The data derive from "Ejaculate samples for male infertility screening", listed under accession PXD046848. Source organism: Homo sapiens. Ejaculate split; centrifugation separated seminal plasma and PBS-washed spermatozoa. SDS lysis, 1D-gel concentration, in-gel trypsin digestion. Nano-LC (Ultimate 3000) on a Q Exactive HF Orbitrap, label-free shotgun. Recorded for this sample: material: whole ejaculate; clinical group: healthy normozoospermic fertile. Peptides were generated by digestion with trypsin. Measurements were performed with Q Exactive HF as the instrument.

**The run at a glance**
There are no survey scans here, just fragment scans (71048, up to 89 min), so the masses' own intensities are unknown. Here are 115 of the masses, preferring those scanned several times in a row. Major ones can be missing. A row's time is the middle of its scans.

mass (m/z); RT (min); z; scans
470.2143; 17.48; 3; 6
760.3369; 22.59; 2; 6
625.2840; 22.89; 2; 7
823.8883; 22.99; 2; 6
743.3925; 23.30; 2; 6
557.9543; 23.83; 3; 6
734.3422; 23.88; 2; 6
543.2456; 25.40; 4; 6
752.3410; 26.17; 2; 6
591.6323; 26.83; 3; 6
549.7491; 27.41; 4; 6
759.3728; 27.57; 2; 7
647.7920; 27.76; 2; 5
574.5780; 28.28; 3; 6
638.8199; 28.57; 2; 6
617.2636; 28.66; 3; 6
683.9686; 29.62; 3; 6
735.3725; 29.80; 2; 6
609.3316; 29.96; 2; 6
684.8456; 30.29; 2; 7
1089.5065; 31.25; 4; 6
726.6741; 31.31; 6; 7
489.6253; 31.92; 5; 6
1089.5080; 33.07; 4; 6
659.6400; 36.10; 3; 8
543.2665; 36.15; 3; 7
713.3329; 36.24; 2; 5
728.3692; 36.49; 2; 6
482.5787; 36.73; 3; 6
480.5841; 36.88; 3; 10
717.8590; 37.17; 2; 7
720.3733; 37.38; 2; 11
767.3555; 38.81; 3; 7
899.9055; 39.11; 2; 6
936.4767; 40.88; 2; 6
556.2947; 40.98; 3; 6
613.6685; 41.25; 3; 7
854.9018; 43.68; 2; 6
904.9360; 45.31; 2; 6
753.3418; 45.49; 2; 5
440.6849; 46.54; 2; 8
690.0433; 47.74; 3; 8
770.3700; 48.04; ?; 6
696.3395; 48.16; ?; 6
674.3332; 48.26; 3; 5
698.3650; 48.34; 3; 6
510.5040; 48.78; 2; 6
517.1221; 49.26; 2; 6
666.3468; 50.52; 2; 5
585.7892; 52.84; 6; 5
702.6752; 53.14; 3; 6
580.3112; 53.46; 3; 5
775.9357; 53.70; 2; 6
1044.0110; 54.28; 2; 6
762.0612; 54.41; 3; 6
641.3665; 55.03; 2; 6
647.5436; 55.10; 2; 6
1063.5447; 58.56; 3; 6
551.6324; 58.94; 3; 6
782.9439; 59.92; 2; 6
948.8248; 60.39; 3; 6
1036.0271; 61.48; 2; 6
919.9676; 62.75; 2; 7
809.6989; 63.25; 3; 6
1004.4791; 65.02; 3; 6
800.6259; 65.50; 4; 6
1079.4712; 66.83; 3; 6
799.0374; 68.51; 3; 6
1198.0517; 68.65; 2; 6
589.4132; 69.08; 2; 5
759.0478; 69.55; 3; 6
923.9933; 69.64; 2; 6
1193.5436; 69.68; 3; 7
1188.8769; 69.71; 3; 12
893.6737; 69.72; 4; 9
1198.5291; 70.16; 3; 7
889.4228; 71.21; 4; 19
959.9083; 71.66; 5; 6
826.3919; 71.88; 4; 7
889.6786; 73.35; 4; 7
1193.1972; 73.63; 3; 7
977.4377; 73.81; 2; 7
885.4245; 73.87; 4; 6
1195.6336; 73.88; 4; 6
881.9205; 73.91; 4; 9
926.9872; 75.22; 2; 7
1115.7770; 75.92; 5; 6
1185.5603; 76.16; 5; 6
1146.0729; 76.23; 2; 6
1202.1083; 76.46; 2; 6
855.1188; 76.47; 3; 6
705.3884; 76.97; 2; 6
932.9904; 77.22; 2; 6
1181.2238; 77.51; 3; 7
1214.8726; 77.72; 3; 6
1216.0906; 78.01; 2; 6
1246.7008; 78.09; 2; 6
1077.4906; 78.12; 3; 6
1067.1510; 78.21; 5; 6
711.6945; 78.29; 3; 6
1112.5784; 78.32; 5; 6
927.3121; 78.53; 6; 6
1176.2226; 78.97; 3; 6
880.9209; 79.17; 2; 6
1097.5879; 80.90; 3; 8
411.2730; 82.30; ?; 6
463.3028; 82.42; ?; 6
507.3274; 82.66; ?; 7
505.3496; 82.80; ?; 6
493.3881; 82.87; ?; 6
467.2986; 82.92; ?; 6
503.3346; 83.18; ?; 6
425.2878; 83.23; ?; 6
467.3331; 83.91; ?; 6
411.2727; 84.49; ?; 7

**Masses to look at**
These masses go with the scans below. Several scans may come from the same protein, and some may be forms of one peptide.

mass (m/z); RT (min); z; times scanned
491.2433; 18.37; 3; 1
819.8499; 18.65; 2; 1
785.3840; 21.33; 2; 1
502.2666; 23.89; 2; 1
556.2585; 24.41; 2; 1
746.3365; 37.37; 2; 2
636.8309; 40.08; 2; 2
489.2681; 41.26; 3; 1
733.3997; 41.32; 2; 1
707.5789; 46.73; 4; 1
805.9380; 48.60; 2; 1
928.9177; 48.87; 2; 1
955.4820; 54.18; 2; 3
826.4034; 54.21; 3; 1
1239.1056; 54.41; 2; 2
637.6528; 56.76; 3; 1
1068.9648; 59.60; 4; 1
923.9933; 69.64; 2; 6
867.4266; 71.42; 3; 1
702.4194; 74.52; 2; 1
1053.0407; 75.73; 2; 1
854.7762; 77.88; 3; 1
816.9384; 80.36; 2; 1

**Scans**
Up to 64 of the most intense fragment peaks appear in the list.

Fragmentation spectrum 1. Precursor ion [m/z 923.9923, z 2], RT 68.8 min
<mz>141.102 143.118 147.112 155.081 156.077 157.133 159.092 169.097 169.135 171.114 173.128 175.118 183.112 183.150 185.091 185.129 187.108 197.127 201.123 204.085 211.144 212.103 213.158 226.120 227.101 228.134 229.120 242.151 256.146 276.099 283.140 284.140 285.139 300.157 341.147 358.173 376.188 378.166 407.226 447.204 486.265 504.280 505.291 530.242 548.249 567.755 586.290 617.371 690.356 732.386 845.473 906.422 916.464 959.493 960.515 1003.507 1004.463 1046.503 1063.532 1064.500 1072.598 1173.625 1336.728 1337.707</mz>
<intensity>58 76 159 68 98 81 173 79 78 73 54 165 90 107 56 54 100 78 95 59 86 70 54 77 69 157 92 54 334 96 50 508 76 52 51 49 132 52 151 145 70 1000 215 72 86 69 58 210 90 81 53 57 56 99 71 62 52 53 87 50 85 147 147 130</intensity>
Peak labels:
147.11 → y1 +K
407.23 → y3 +PY
504.28 → y4 +P
617.37 → y5 +L
732.39 → y6 +D
845.47 → y7 +L
1072.60 → y9 +IN
1336.73 → y11 +YT
228.13 → b3 +GAV
358.17 → int PPY
447.20 → int PWY
548.25 → int PWYT
159.09 → imm. W
Putative peptide: GAVPWYTINLDLPPYK
Assignment confidence: confident, 99%

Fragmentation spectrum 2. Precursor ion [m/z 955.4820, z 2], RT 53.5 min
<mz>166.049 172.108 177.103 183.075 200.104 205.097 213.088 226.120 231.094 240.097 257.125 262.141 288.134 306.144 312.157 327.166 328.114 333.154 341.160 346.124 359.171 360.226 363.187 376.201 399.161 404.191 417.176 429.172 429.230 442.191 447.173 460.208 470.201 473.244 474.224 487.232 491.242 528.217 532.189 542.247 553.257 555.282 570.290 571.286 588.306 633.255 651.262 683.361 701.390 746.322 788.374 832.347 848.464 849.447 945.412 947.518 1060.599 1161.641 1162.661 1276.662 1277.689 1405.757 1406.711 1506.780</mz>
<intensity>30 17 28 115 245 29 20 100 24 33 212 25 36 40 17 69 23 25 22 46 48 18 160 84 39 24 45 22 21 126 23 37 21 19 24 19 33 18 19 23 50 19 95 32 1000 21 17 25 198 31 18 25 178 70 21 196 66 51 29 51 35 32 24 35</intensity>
Peak labels:
262.14 → y2 +DK
363.19 → y3 +T
491.24 → y4 +Q
588.31 → y5 +P
701.39 → y6 +L
848.46 → y7 +F
947.52 → y8 +V
1060.60 → y9 +I
1161.64 → y10 +T
1276.66 → y11 +D
1506.78 → y13 +TE
200.10 → b2 +AQ
257.13 → b3 +G
404.19 → b4 +F
473.24 → y4-H2O
474.22 → y4-NH3
570.29 → y5-H2O
683.36 → y6-H2O
183.08 → b2-NH3
240.10 → b3-NH3
487.23 → b5-H2O
832.35 → b8-H2O
172.11 → a2
376.20 → a4
177.10 → int GF-CO
205.10 → int GF
226.12 → int PQ
288.13 → int GFT-H2O
306.14 → int GFT
327.17 → int PQT
328.11 → int TED-H2O
333.15 → int QGF
346.12 → int TED
360.23 → int IVF
442.19 → int PQTD
447.17 → int TEDT
Putative peptide: AQGFTEDTIVFLPQTDK
Assignment confidence: confident, 99%

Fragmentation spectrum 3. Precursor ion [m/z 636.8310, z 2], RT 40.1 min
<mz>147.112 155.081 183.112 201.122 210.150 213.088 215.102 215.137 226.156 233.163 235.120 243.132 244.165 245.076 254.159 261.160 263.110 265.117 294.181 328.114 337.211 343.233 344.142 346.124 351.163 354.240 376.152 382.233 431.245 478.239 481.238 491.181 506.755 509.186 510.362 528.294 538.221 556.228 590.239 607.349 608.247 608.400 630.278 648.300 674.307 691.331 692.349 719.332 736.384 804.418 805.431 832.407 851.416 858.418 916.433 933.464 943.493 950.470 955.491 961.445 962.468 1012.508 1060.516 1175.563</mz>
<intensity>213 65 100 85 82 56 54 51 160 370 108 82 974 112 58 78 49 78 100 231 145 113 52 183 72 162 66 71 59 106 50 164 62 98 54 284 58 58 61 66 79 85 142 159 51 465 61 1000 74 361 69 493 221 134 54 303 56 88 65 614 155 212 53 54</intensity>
Peak labels:
147.11 → y1 +K
294.18 → y2 +F
431.25 → y3 +H
528.29 → y4 +P
858.42 → y7 +GC[Carbamidomethyl]L
955.49 → y8 +P
478.24 → y8++
1012.51 → y9 +G
506.76 → y9++
261.16 → b2 +FI
481.24 → b9-H2O++
233.16 → a2
Putative peptide: FIGPGC[Carbamidomethyl]LPHFK
Assignment confidence: confident, 99%

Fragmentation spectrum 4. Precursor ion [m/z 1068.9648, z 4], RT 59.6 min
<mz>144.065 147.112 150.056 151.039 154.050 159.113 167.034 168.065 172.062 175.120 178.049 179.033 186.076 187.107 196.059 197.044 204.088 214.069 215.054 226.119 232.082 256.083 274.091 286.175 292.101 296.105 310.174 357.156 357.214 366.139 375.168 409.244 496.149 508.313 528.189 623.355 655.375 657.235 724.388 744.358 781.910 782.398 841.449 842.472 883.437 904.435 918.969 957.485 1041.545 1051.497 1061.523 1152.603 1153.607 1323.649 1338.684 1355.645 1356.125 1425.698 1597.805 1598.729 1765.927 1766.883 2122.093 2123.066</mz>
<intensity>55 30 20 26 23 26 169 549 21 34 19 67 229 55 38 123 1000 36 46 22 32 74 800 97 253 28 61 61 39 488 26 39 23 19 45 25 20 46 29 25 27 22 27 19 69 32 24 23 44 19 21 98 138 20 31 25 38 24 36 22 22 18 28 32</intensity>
Peak labels: none
Putative peptide: unknown

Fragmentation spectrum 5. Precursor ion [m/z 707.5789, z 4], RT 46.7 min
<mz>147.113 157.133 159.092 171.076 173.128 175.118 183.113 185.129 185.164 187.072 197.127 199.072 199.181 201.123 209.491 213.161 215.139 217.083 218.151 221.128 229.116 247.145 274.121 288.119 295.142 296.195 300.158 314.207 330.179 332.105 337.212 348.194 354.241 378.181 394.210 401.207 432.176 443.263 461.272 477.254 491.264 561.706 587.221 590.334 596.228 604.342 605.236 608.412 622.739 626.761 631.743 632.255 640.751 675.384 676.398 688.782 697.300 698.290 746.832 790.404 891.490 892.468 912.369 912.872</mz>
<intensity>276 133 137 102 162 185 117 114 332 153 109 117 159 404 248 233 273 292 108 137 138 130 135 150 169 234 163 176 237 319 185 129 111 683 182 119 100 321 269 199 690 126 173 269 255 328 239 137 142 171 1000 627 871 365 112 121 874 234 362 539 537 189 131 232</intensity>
Peak labels:
147.11 → y1 +K
218.15 → y2 +A
378.18 → y3 +C[Carbamidomethyl]
491.26 → y4 +I
604.34 → y5 +I
675.38 → y6 +A
790.40 → y7 +D
561.71 → b9++
605.24 → b10++ +S
640.75 → b11++ +A
697.30 → b12++ +L
746.83 → b13++ +V
912.37 → b16++ +TDD
201.12 → y2-NH3
596.23 → b10-H2O++
631.74 → b11-H2O++
688.78 → b12-NH3++
157.13 → int AL-CO
185.13 → int AL
185.16 → int LV-CO
187.07 → int DA
197.13 → int LT-H2O
199.07 → int TD-H2O
213.16 → int LV
215.14 → int LT
217.08 → int TD
229.12 → int DL
274.12 → int IC[Carbamidomethyl]
288.12 → int TDA
296.20 → int LVT-H2O
300.16 → int DAI
314.21 → int LVT
912.87 → b16++ M+1
Putative peptide: ENNHC[Carbamidomethyl]HVAC[Carbamidomethyl]SALVTDDLTDAIIC[Carbamidomethyl]AK
Assignment confidence: confident, 99%

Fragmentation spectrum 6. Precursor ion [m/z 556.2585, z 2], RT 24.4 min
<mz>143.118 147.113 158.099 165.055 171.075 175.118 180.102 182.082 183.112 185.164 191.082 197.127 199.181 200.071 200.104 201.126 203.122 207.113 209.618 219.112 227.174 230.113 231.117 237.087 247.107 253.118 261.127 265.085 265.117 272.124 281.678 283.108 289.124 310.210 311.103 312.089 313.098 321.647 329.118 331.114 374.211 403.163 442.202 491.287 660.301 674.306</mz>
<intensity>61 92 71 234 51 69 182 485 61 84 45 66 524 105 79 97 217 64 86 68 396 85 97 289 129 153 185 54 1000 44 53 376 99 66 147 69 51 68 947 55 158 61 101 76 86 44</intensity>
Peak labels:
182.08 → y1 +Y
253.12 → y2 +A
231.12 → b2 +MV
403.16 → b4 +GD
660.30 → b7 +VTG
203.12 → a2
Putative peptide: MVGDVTGAQAY
Assignment confidence: probable, 85%

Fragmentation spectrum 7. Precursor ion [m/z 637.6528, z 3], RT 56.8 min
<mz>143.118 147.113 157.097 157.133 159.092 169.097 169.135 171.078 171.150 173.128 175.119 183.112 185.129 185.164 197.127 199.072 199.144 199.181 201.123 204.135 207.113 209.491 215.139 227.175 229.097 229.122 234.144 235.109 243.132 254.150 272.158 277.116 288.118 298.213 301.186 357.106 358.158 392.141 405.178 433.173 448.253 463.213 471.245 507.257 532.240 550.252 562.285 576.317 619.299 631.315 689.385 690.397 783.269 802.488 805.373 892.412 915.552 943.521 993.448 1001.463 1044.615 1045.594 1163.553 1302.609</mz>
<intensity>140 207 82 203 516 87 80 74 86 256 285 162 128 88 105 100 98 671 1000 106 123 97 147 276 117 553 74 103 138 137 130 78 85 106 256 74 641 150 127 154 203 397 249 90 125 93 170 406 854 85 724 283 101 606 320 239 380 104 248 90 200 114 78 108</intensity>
Peak labels:
175.12 → y1 +R
463.21 → y4 +GC[Carbamidomethyl]A
562.29 → y5 +V
619.30 → y6 +G
805.37 → y7 +W
892.41 → y8 +S
993.45 → y9 +T
1163.55 → y11 +GI
288.12 → b3 +ESA
550.25 → b5 +YV
199.07 → b2-H2O
433.17 → b4-H2O
532.24 → b5-H2O
631.32 → b6-H2O
298.21 → int VVV
159.09 → imm. W
Putative peptide: ESAYVVVGITSWGVGC[Carbamidomethyl]AR
Assignment confidence: confident, 99%

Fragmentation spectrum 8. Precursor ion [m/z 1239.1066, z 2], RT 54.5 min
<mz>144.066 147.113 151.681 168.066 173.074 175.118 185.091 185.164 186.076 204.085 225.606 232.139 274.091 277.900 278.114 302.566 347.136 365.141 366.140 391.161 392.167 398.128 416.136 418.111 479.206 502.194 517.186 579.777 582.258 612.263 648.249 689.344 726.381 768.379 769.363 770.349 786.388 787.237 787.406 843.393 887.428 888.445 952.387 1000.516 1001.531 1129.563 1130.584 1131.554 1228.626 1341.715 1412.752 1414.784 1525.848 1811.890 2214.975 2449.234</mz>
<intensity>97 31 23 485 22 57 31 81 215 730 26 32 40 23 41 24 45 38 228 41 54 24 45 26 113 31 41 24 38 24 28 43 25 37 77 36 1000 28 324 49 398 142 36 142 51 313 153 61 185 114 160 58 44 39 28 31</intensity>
Peak labels:
175.12 → y1 +R
232.14 → y2 +G
392.17 → y3 +C[Carbamidomethyl]
479.21 → y4 +S
689.34 → y6 +PI
786.39 → y7 +P
887.43 → y8 +T
1000.52 → y9 +I
1129.56 → y10 +E
1228.63 → y11 +V
1341.72 → y12 +L
1412.75 → y13 +A
1525.85 → y14 +I
1811.89 → y17 +GND
278.11 → b2 +YN
365.14 → b3 +S
768.38 → y7-H2O
769.36 → y7-NH3
347.14 → b3-H2O
648.25 → b6-H2O
416.14 → int EGND
Putative peptide: YNSATEGNDIALVEITPPISC[Carbamidomethyl]GR
Assignment confidence: confident, 99%

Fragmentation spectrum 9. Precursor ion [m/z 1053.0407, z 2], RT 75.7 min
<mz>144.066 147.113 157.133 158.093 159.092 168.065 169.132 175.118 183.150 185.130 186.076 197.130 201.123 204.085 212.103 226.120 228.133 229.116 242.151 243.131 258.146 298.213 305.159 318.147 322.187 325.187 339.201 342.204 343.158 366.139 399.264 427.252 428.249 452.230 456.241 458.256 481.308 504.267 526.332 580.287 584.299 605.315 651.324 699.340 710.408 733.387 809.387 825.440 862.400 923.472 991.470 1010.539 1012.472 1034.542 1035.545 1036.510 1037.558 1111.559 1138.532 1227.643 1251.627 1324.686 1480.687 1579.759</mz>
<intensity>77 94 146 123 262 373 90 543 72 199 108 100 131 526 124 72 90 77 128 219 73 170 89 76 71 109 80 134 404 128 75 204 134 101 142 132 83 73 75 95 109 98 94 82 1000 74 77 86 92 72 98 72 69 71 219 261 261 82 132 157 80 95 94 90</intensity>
Peak labels:
147.11 → y1 +K
504.27 → y4 +DLE
605.32 → y5 +T
733.39 → y6 +Q
862.40 → y7 +E
991.47 → y8 +E
1138.53 → y9 +F
1251.63 → y10 +L
1480.69 → y12 +ND
1579.76 → y13 +V
185.13 → b2 +AL
298.21 → b3 +L
427.25 → b4 +E
526.33 → b5 +V
258.15 → y2-H2O
157.13 → a2
399.26 → a4
Putative peptide: ALLEVVNDLFEEQTDLEK
Assignment confidence: confident, 99%

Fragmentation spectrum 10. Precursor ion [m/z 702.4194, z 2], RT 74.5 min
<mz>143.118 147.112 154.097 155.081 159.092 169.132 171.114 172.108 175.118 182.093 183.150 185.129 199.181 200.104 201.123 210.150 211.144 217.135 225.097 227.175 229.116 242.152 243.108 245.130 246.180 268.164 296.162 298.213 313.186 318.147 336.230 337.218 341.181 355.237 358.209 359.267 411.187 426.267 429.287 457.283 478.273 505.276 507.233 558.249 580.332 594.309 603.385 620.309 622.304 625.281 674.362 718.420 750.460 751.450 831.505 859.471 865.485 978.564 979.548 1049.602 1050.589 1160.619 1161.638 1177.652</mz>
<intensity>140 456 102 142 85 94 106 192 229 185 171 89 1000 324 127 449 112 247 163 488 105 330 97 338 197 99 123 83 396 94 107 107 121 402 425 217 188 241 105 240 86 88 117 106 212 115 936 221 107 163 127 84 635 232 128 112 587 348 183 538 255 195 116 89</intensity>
Peak labels:
147.11 → y1 +K
246.18 → y2 +V
359.27 → y3 +L
603.39 → y5 +PF
750.46 → y6 +F
865.49 → y7 +D
978.56 → y8 +I
1049.60 → y9 +A
1177.65 → y10 +Q
227.18 → b2 +IL
355.24 → b3 +Q
426.27 → b4 +A
1160.62 → y10-NH3
580.33 → y10-H2O++
337.22 → b3-H2O
199.18 → a2
172.11 → int QA-CO
185.13 → int AI
200.10 → int QA
201.12 → int ID-CO
217.14 → int FP-CO
229.12 → int ID
242.15 → int LQ
245.13 → int FP
313.19 → int LQA
358.21 → int PFL
457.28 → int PFLV
505.28 → int FPFL
Putative peptide: ILQAIDFPFLVK
Assignment confidence: confident, 99%

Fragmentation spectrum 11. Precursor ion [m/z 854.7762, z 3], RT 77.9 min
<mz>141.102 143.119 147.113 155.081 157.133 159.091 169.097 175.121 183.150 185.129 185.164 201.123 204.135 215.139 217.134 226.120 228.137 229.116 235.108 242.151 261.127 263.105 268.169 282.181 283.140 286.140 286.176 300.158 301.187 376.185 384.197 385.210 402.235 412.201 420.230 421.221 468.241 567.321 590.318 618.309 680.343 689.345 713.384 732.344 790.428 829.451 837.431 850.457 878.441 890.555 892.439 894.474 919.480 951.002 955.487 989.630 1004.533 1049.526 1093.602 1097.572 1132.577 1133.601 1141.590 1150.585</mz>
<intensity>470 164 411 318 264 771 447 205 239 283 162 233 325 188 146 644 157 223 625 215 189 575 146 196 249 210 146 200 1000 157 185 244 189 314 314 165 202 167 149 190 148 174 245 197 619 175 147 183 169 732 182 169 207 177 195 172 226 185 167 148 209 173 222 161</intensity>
Peak labels:
147.11 → y1 +K
204.14 → y2 +G
301.19 → y3 +P
402.24 → y4 +T
618.31 → y6 +SE
689.35 → y7 +A
955.49 → y16++
185.13 → b2 +IA
282.18 → b3 +P
385.21 → y4-NH3
837.43 → y14-H2O++
157.13 → a2
283.14 → int PAN
Putative peptide: IAPANADFAFRFYYLIASETPGK
Assignment confidence: probable, 90%

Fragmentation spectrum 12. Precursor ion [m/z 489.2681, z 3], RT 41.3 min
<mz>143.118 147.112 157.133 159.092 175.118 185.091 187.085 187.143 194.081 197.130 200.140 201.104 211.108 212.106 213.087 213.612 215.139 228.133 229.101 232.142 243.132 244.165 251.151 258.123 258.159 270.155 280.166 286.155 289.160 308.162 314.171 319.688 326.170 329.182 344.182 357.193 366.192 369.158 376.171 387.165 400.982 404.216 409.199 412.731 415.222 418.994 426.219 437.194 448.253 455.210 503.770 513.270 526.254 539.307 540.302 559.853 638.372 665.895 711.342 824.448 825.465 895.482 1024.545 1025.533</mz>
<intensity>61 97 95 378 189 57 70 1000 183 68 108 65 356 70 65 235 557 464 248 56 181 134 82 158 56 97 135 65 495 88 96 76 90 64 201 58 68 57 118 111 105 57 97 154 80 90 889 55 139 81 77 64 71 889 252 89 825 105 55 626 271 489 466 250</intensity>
Peak labels:
175.12 → y1 +R
232.14 → y2 +G
289.16 → y3 +G
426.22 → y4 +H
213.61 → y4++
539.31 → y5 +I
270.16 → y5++
638.37 → y6 +V
319.69 → y6++
824.45 → y7 +W
412.73 → y7++
895.48 → y8 +A
448.25 → y8++
1024.55 → y9 +E
228.13 → b2 +VQ
329.18 → b3 +T
409.20 → y4-NH3
404.22 → y7-NH3++
503.77 → y9-H2O++
211.11 → b2-NH3
200.14 → a2
187.14 → int TL-CO
197.13 → int TL-H2O
215.14 → int TL
243.13 → int LE
251.15 → int IH
258.12 → int AW
258.16 → int WV-CO
286.16 → int WV
314.17 → int LEA
326.17 → int TLE-H2O
344.18 → int TLE
357.19 → int AWV
387.17 → int EAW
159.09 → imm. W
Putative peptide: VQTLEAWVIHGGR
Assignment confidence: confident, 99%

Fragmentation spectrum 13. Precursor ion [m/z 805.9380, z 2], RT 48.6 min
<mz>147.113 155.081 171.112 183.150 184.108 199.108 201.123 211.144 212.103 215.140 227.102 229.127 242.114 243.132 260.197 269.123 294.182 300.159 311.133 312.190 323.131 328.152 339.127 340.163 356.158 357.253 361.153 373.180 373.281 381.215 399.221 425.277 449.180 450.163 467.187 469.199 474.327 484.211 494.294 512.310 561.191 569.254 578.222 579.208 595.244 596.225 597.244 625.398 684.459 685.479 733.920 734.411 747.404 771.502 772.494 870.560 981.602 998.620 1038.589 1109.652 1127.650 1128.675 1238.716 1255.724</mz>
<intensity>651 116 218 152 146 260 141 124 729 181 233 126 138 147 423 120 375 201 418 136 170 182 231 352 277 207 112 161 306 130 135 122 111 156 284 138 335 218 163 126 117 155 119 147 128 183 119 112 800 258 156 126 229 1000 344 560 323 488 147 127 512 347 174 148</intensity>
Peak labels:
147.11 → y1 +K
260.20 → y2 +L
373.28 → y3 +L
474.33 → y4 +T
684.46 → y6 +PL
771.50 → y7 +S
870.56 → y8 +V
998.62 → y9 +Q
1127.65 → y10 +E
1255.72 → y11 +Q
733.92 → y13++ +PN
242.11 → b3 +SGP
356.16 → b4 +N
484.21 → b5 +Q
981.60 → y9-NH3
1109.65 → y10-H2O
1238.72 → y11-NH3
339.13 → b4-NH3
467.19 → b5-NH3
595.24 → b6-H2O
596.23 → b6-NH3
155.08 → int GP
183.15 → int PL-CO
184.11 → int PN-CO
211.14 → int PL
212.10 → int PN
215.14 → int LT
269.12 → int GPN
294.18 → int PLT-H2O
312.19 → int PLT
340.16 → int PNQ
399.22 → int SPLT
425.28 → int PLTL
Putative peptide: SGPNQEQVSPLTLLK
Assignment confidence: confident, 99%

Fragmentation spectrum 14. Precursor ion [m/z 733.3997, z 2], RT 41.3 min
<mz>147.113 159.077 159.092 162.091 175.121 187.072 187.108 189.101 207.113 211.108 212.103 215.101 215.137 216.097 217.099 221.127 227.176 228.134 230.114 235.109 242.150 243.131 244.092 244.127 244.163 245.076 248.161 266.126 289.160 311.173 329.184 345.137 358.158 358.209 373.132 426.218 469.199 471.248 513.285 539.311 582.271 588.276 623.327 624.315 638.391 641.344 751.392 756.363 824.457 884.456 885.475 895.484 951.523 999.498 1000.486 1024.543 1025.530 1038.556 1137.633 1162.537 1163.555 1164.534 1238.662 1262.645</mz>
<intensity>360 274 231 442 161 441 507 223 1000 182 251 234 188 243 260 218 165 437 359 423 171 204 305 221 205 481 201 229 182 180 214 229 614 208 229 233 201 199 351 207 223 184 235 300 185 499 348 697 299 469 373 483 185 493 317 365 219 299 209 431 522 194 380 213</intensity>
The same neutral mass as scan 12, at another charge and at about the same time. Shared peaks include scan 12's b3, y1, y3, y4, y5, y7, y8 and y9.
Peak labels:
175.12 → y1 +R
289.16 → y3 +GG
426.22 → y4 +H
539.31 → y5 +I
824.46 → y7 +WV
895.48 → y8 +A
1024.54 → y9 +E
1137.63 → y10 +L
1238.66 → y11 +T
228.13 → b2 +VQ
329.18 → b3 +T
211.11 → b2-NH3
311.17 → b3-H2O
159.09 → imm. W
Putative peptide: VQTLEAWVIHGGR
Assignment confidence: confident, 99%

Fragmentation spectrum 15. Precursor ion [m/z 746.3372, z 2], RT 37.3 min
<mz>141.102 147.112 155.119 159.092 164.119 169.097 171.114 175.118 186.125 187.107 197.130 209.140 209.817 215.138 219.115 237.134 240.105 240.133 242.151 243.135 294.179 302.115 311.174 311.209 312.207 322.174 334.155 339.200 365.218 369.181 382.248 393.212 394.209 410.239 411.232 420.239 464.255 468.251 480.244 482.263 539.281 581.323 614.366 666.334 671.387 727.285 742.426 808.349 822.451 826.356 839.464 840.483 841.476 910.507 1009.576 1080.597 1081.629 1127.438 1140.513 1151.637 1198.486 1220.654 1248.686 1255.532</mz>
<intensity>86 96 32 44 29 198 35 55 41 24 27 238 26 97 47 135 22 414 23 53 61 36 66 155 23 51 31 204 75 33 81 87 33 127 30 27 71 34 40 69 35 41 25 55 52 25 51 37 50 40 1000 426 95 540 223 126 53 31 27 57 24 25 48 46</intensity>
Peak labels:
147.11 → y1 +K
294.18 → y2 +F
365.22 → y3 +A
480.24 → y4 +D
666.33 → y5 +W
1140.51 → y9
1255.53 → y10 +D
237.13 → b2 +HV
727.29 → b6
826.36 → b7 +V
1127.44 → b9 +WD
1198.49 → b10 +A
334.16 → b3-H2O
808.35 → b7-H2O
209.14 → a2
159.09 → imm. W
Putative peptide: HVDC[Carbamidomethyl]QSVWDAFK
Assignment confidence: confident, 99%

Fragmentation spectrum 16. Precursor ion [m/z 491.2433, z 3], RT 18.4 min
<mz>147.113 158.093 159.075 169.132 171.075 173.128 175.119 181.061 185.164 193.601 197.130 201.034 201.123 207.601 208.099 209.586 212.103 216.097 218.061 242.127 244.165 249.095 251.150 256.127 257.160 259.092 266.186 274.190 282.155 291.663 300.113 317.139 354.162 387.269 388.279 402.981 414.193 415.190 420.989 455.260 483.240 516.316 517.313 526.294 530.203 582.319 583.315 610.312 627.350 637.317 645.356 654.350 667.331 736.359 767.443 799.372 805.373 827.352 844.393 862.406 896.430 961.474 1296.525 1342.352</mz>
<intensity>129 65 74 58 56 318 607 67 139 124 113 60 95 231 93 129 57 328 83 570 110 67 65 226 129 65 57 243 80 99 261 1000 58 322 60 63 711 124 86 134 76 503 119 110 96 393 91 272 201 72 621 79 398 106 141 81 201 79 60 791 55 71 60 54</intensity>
Peak labels:
175.12 → y1 +R
274.19 → y2 +V
387.27 → y3 +L
516.32 → y4 +E
645.36 → y5 +E
805.37 → y6 +C[Carbamidomethyl]
862.41 → y7 +G
961.47 → y8 +V
317.14 → b2 +C[Carbamidomethyl]R
159.08 → b2++
414.19 → b3 +P
207.60 → b3++
256.13 → b4++ +P
610.31 → b5 +V
667.33 → b6 +G
827.35 → b7 +C[Carbamidomethyl]
158.09 → y1-NH3
257.16 → y2-NH3
627.35 → y5-H2O
844.39 → y7-H2O
300.11 → b2-NH3
582.32 → a5
799.37 → a7
736.36 → prec++
169.13 → int PV-CO
197.13 → int PV
218.06 → int GC[Carbamidomethyl]
259.09 → int EE
Putative peptide: C[Carbamidomethyl]RPPVGC[Carbamidomethyl]EELVR
Assignment confidence: confident, 99%

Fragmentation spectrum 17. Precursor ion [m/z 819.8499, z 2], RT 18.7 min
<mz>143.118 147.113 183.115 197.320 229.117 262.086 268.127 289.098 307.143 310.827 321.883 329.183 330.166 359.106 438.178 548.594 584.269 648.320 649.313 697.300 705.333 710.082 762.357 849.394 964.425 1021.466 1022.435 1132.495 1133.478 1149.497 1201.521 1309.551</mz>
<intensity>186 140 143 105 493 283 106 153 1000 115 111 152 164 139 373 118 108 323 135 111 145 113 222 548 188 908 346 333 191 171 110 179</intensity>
Peak labels:
147.11 → y1 +K
307.14 → y2 +C[Carbamidomethyl]
438.18 → y3 +M
648.32 → y5 +PL
705.33 → y6 +G
762.36 → y7 +G
849.39 → y8 +S
964.43 → y9 +D
1149.50 → y11 +QG
1309.55 → y12 +C[Carbamidomethyl]
229.12 → b2 +ID
330.17 → b3 +T
1201.52 → b12
1132.50 → y11-NH3
262.09 → int TC[Carbamidomethyl]
289.10 → int C[Carbamidomethyl]Q
Putative peptide: IDTC[Carbamidomethyl]QGDSGGPLMC[Carbamidomethyl]K
Assignment confidence: confident, 99%

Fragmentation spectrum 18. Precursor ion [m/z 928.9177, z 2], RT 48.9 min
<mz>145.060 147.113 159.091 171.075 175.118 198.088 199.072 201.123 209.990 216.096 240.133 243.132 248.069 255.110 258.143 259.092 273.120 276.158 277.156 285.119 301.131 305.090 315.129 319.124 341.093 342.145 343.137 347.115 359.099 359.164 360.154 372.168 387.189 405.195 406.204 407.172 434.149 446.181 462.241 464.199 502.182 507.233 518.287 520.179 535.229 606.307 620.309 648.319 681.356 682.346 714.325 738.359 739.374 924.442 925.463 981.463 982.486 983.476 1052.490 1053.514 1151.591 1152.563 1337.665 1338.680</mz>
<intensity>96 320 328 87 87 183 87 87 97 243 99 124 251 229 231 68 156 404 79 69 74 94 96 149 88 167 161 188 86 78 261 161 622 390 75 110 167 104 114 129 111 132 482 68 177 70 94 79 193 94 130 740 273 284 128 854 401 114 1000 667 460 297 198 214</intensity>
Peak labels:
147.11 → y1 +K
276.16 → y2 +E
405.20 → y3 +E
518.29 → y4 +I
681.36 → y5 +Y
738.36 → y6 +G
924.44 → y7 +W
981.46 → y8 +G
1052.49 → y9 +A
1151.59 → y10 +V
1337.67 → y11 +W
145.06 → b2 +GS
273.12 → b3 +Q
360.15 → b4 +S
520.18 → b5 +C[Carbamidomethyl]
258.14 → y2-H2O
387.19 → y3-H2O
255.11 → b3-H2O
342.15 → b4-H2O
198.09 → int SQ-H2O
216.10 → int SQ
243.13 → int IE
248.07 → int SC[Carbamidomethyl]
259.09 → int EE
277.16 → int YI
301.13 → int GWG
319.12 → int C[Carbamidomethyl]W-CO
347.12 → int C[Carbamidomethyl]W
372.17 → int AGWG
407.17 → int WGY
434.15 → int SC[Carbamidomethyl]W
159.09 → imm. W
Putative peptide: GSQSC[Carbamidomethyl]WVAGWGYIEEK
Assignment confidence: confident, 99%

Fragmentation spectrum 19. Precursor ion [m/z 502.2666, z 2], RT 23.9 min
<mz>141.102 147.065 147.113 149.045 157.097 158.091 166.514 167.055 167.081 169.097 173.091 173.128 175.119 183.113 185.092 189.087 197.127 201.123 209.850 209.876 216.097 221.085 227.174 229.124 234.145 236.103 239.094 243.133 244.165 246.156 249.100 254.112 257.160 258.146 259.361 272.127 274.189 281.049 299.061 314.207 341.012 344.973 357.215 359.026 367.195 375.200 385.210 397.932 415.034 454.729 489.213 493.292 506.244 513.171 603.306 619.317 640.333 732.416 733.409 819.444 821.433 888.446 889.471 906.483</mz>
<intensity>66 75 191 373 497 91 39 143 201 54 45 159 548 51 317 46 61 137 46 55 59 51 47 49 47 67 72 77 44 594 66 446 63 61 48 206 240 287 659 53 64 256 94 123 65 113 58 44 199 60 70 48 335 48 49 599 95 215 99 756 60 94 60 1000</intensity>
Peak labels:
175.12 → y1 +R
246.16 → y2 +A
375.20 → y3 +E
506.24 → y4 +M
619.32 → y5 +L
732.42 → y6 +I
819.44 → y7 +S
906.48 → y8 +S
185.09 → b2 +PS
272.13 → b3 +S
385.21 → b4 +I
158.09 → y1-NH3
489.21 → y4-NH3
888.45 → y8-H2O
167.08 → b2-H2O
254.11 → b3-H2O
367.20 → b4-H2O
157.10 → a2
357.22 → a4
173.13 → int SI-CO
183.11 → int SI-H2O
201.12 → int SI
227.17 → int IL
314.21 → int SIL
Putative peptide: PSSILMEAR
Assignment confidence: confident, 99%

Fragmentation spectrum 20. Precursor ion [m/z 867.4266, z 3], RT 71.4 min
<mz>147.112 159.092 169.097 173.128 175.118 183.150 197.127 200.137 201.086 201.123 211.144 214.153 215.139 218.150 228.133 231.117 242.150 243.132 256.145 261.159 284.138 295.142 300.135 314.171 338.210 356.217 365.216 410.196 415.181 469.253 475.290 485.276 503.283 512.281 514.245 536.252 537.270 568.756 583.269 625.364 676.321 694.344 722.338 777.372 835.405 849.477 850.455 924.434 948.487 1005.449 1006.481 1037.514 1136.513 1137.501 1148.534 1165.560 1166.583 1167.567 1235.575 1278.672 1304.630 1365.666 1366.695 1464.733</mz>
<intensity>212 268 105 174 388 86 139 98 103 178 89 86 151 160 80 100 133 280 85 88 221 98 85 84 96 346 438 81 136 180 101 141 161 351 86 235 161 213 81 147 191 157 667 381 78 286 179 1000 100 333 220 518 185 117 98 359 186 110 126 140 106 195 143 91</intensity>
Peak labels:
175.12 → y1 +R
676.32 → y5
777.37 → y6 +T
924.43 → y7 +F
1037.51 → y8 +I
1165.56 → y9 +Q
1278.67 → y10 +L
1365.67 → y11 +S
1464.73 → y12 +V
536.25 → b6
722.34 → b7 +W
410.20 → b8++ +P
1005.45 → b9 +W
1136.51 → b10 +M
568.76 → b10++
1235.58 → b11 +V
1148.53 → y9-NH3
694.34 → a7
173.13 → int SL-CO
201.12 → int SL
214.15 → int LQ-CO
231.12 → int MV
242.15 → int LQ
256.15 → int WP-CO
261.16 → int IF
284.14 → int WP
415.18 → int PWM
514.25 → int PWMV
159.09 → imm. W
Putative peptide: AAQHGAWPWMVSLQIFTYNSHR
Assignment confidence: confident, 99%

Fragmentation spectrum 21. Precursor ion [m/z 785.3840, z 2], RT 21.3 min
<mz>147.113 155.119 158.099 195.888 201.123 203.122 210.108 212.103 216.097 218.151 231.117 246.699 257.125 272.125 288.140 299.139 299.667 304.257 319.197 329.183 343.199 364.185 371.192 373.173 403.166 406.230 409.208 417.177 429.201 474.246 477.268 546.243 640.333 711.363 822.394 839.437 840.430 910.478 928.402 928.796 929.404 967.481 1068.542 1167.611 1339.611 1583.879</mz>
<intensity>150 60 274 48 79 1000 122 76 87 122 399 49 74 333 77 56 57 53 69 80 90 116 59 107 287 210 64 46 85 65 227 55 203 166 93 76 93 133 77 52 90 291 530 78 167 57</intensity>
Against scan 6, this peptide measures about 458.25 Da heavier. The peaks in common include scan 6's b2 and b4. Shifted by that mass: scan 6's y1 to 640.33 (y6 here), y2 to 711.36 (y7 here).
Peak labels:
147.11 → y1 +K
218.15 → y2 +A
319.20 → y3 +T
406.23 → y4 +S
477.27 → y5 +A
640.33 → y6 +Y
711.36 → y7 +A
839.44 → y8 +Q
910.48 → y9 +A
967.48 → y10 +G
1068.54 → y11 +T
1167.61 → y12 +V
231.12 → b2 +MV
288.14 → b3 +G
403.17 → b4 +D
201.12 → y2-NH3
822.39 → y8-NH3
203.12 → a2
257.13 → int GAQ
272.13 → int VGD
329.18 → int VTGA
371.19 → int VGDV
373.17 → int GDVT
Putative peptide: MVGDVTGAQAYASTAK
Assignment confidence: confident, 99%

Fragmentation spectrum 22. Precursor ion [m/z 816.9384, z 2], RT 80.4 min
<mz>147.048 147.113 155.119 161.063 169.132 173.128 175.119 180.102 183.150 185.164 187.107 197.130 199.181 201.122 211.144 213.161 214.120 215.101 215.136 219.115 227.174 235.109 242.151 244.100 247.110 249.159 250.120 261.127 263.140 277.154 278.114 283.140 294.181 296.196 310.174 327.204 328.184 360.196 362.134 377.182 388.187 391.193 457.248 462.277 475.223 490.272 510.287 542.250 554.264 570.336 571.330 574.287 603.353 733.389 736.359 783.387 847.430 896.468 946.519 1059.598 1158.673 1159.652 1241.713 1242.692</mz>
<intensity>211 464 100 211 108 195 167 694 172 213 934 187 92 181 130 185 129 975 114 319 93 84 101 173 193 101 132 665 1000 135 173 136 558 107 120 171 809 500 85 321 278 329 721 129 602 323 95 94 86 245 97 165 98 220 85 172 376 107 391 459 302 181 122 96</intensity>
Peak labels:
147.11 → y1 +K
294.18 → y2 +F
457.25 → y3 +Y
570.34 → y4 +I
733.39 → y5 +Y
847.43 → y6 +N
946.52 → y7 +V
1059.60 → y8 +L
1158.67 → y9 +V
215.10 → b2 +DV
328.18 → b3 +L
475.22 → b4 +M[Oxidation]
574.29 → b5 +V
277.15 → y2-NH3
571.33 → y9-NH3++
310.17 → b3-H2O
187.11 → a2
185.16 → int VL-CO
213.16 → int VL
214.12 → int VN
219.12 → int M[Oxidation]V-CO
247.11 → int M[Oxidation]V
250.12 → int NY-CO
261.13 → int LM[Oxidation]
278.11 → int NY
327.20 → int LVN
360.20 → int VLM[Oxidation]
377.18 → int VNY
554.26 → int NYIY
Putative peptide: DVLM[Oxidation]VLVNYIYFK
Assignment confidence: confident, 99%

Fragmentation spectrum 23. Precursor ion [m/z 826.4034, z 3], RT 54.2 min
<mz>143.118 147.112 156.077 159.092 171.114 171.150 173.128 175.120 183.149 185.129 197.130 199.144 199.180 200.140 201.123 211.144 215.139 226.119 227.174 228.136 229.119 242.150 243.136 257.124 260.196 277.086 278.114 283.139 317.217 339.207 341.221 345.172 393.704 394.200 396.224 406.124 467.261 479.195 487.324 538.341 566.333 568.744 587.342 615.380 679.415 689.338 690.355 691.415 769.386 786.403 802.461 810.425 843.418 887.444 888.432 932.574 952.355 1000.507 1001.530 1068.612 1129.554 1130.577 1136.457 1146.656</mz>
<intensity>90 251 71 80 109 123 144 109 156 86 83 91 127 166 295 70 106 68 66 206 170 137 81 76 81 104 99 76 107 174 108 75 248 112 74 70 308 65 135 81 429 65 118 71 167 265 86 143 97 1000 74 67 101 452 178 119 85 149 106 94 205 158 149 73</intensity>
The same neutral mass as scan 8, in a different charge state and at about the same time. Shared peaks include scan 8's b2, y1, y4, y6, y7, y8, y9 and y10.
Peak labels:
175.12 → y1 +R
479.20 → y4 +SC[Carbamidomethyl]G
689.34 → y6 +PI
345.17 → y6++
786.40 → y7 +P
393.70 → y7++
887.44 → y8 +T
1000.51 → y9 +I
1129.55 → y10 +E
278.11 → b2 +YN
952.36 → b9
Putative peptide: YNSATEGNDIALVEITPPISC[Carbamidomethyl]GR
Assignment confidence: probable, 90%

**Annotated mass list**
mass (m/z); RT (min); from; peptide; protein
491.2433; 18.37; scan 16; C[Carbamidomethyl]RPPVGC[Carbamidomethyl]EELVR; IGFBP4
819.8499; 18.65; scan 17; IDTC[Carbamidomethyl]QGDSGGPLMC[Carbamidomethyl]K; ACR
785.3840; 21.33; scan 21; MVGDVTGAQAYASTAK; IFITM1 (or a close relative)
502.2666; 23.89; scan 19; PSSILMEAR; ACR
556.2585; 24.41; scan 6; MVGDVTGAQAY; IFITM1 (or a close relative)
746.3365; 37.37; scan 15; HVDC[Carbamidomethyl]QSVWDAFK; CD38
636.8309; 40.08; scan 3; FIGPGC[Carbamidomethyl]LPHFK; ACR
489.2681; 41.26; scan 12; VQTLEAWVIHGGR; CD38
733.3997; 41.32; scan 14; VQTLEAWVIHGGR; CD38
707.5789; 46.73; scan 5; ENNHC[Carbamidomethyl]HVAC[Carbamidomethyl]SALVTDDLTDAIIC[Carbamidomethyl]AK; LYZL2
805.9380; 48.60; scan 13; SGPNQEQVSPLTLLK; SERPINF2
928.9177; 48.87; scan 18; GSQSC[Carbamidomethyl]WVAGWGYIEEK; ACR
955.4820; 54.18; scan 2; AQGFTEDTIVFLPQTDK; PTGDS
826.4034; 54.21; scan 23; YNSATEGNDIALVEITPPISC[Carbamidomethyl]GR; ACR
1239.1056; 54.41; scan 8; YNSATEGNDIALVEITPPISC[Carbamidomethyl]GR; ACR
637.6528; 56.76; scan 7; ESAYVVVGITSWGVGC[Carbamidomethyl]AR; ACR
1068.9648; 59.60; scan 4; unknown; -
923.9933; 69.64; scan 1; GAVPWYTINLDLPPYK; ASAH1
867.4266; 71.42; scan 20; AAQHGAWPWMVSLQIFTYNSHR; ACR
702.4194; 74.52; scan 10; ILQAIDFPFLVK; PRKACG
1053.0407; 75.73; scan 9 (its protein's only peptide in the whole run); ALLEVVNDLFEEQTDLEK; PDE11A (rests on one peptide)
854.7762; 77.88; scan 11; IAPANADFAFRFYYLIASETPGK; SERPINA4
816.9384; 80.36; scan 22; DVLM[Oxidation]VLVNYIYFK; SERPINA4

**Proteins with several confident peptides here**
- Scans 3, 7, 8, 17, 18, 19, 20 and 23: 7 peptides of Acrosin (ACR, P10323). These scans cover residues 48-69, 134-167, 173-188, 192-200, 233-247 and 251-268 of its 421 residues.
- Scans 6 and 21: 2 peptides of Interferon-induced transmembrane protein 1 (IFITM1, P13164). These scans cover residues 68-83 of its 125 residues. Each could also come from a close relative.
- Scans 11 and 22: 2 peptides of Kallistatin (SERPINA4, P29622). These scans cover residues 51-73 and 204-216 of its 427 residues.
- Scans 12, 14 and 15: 2 peptides of ADP-ribosyl cyclase/cyclic ADP-ribose hydrolase 1 (CD38, P28907). These scans cover residues 79-90 and 235-247 of its 300 residues.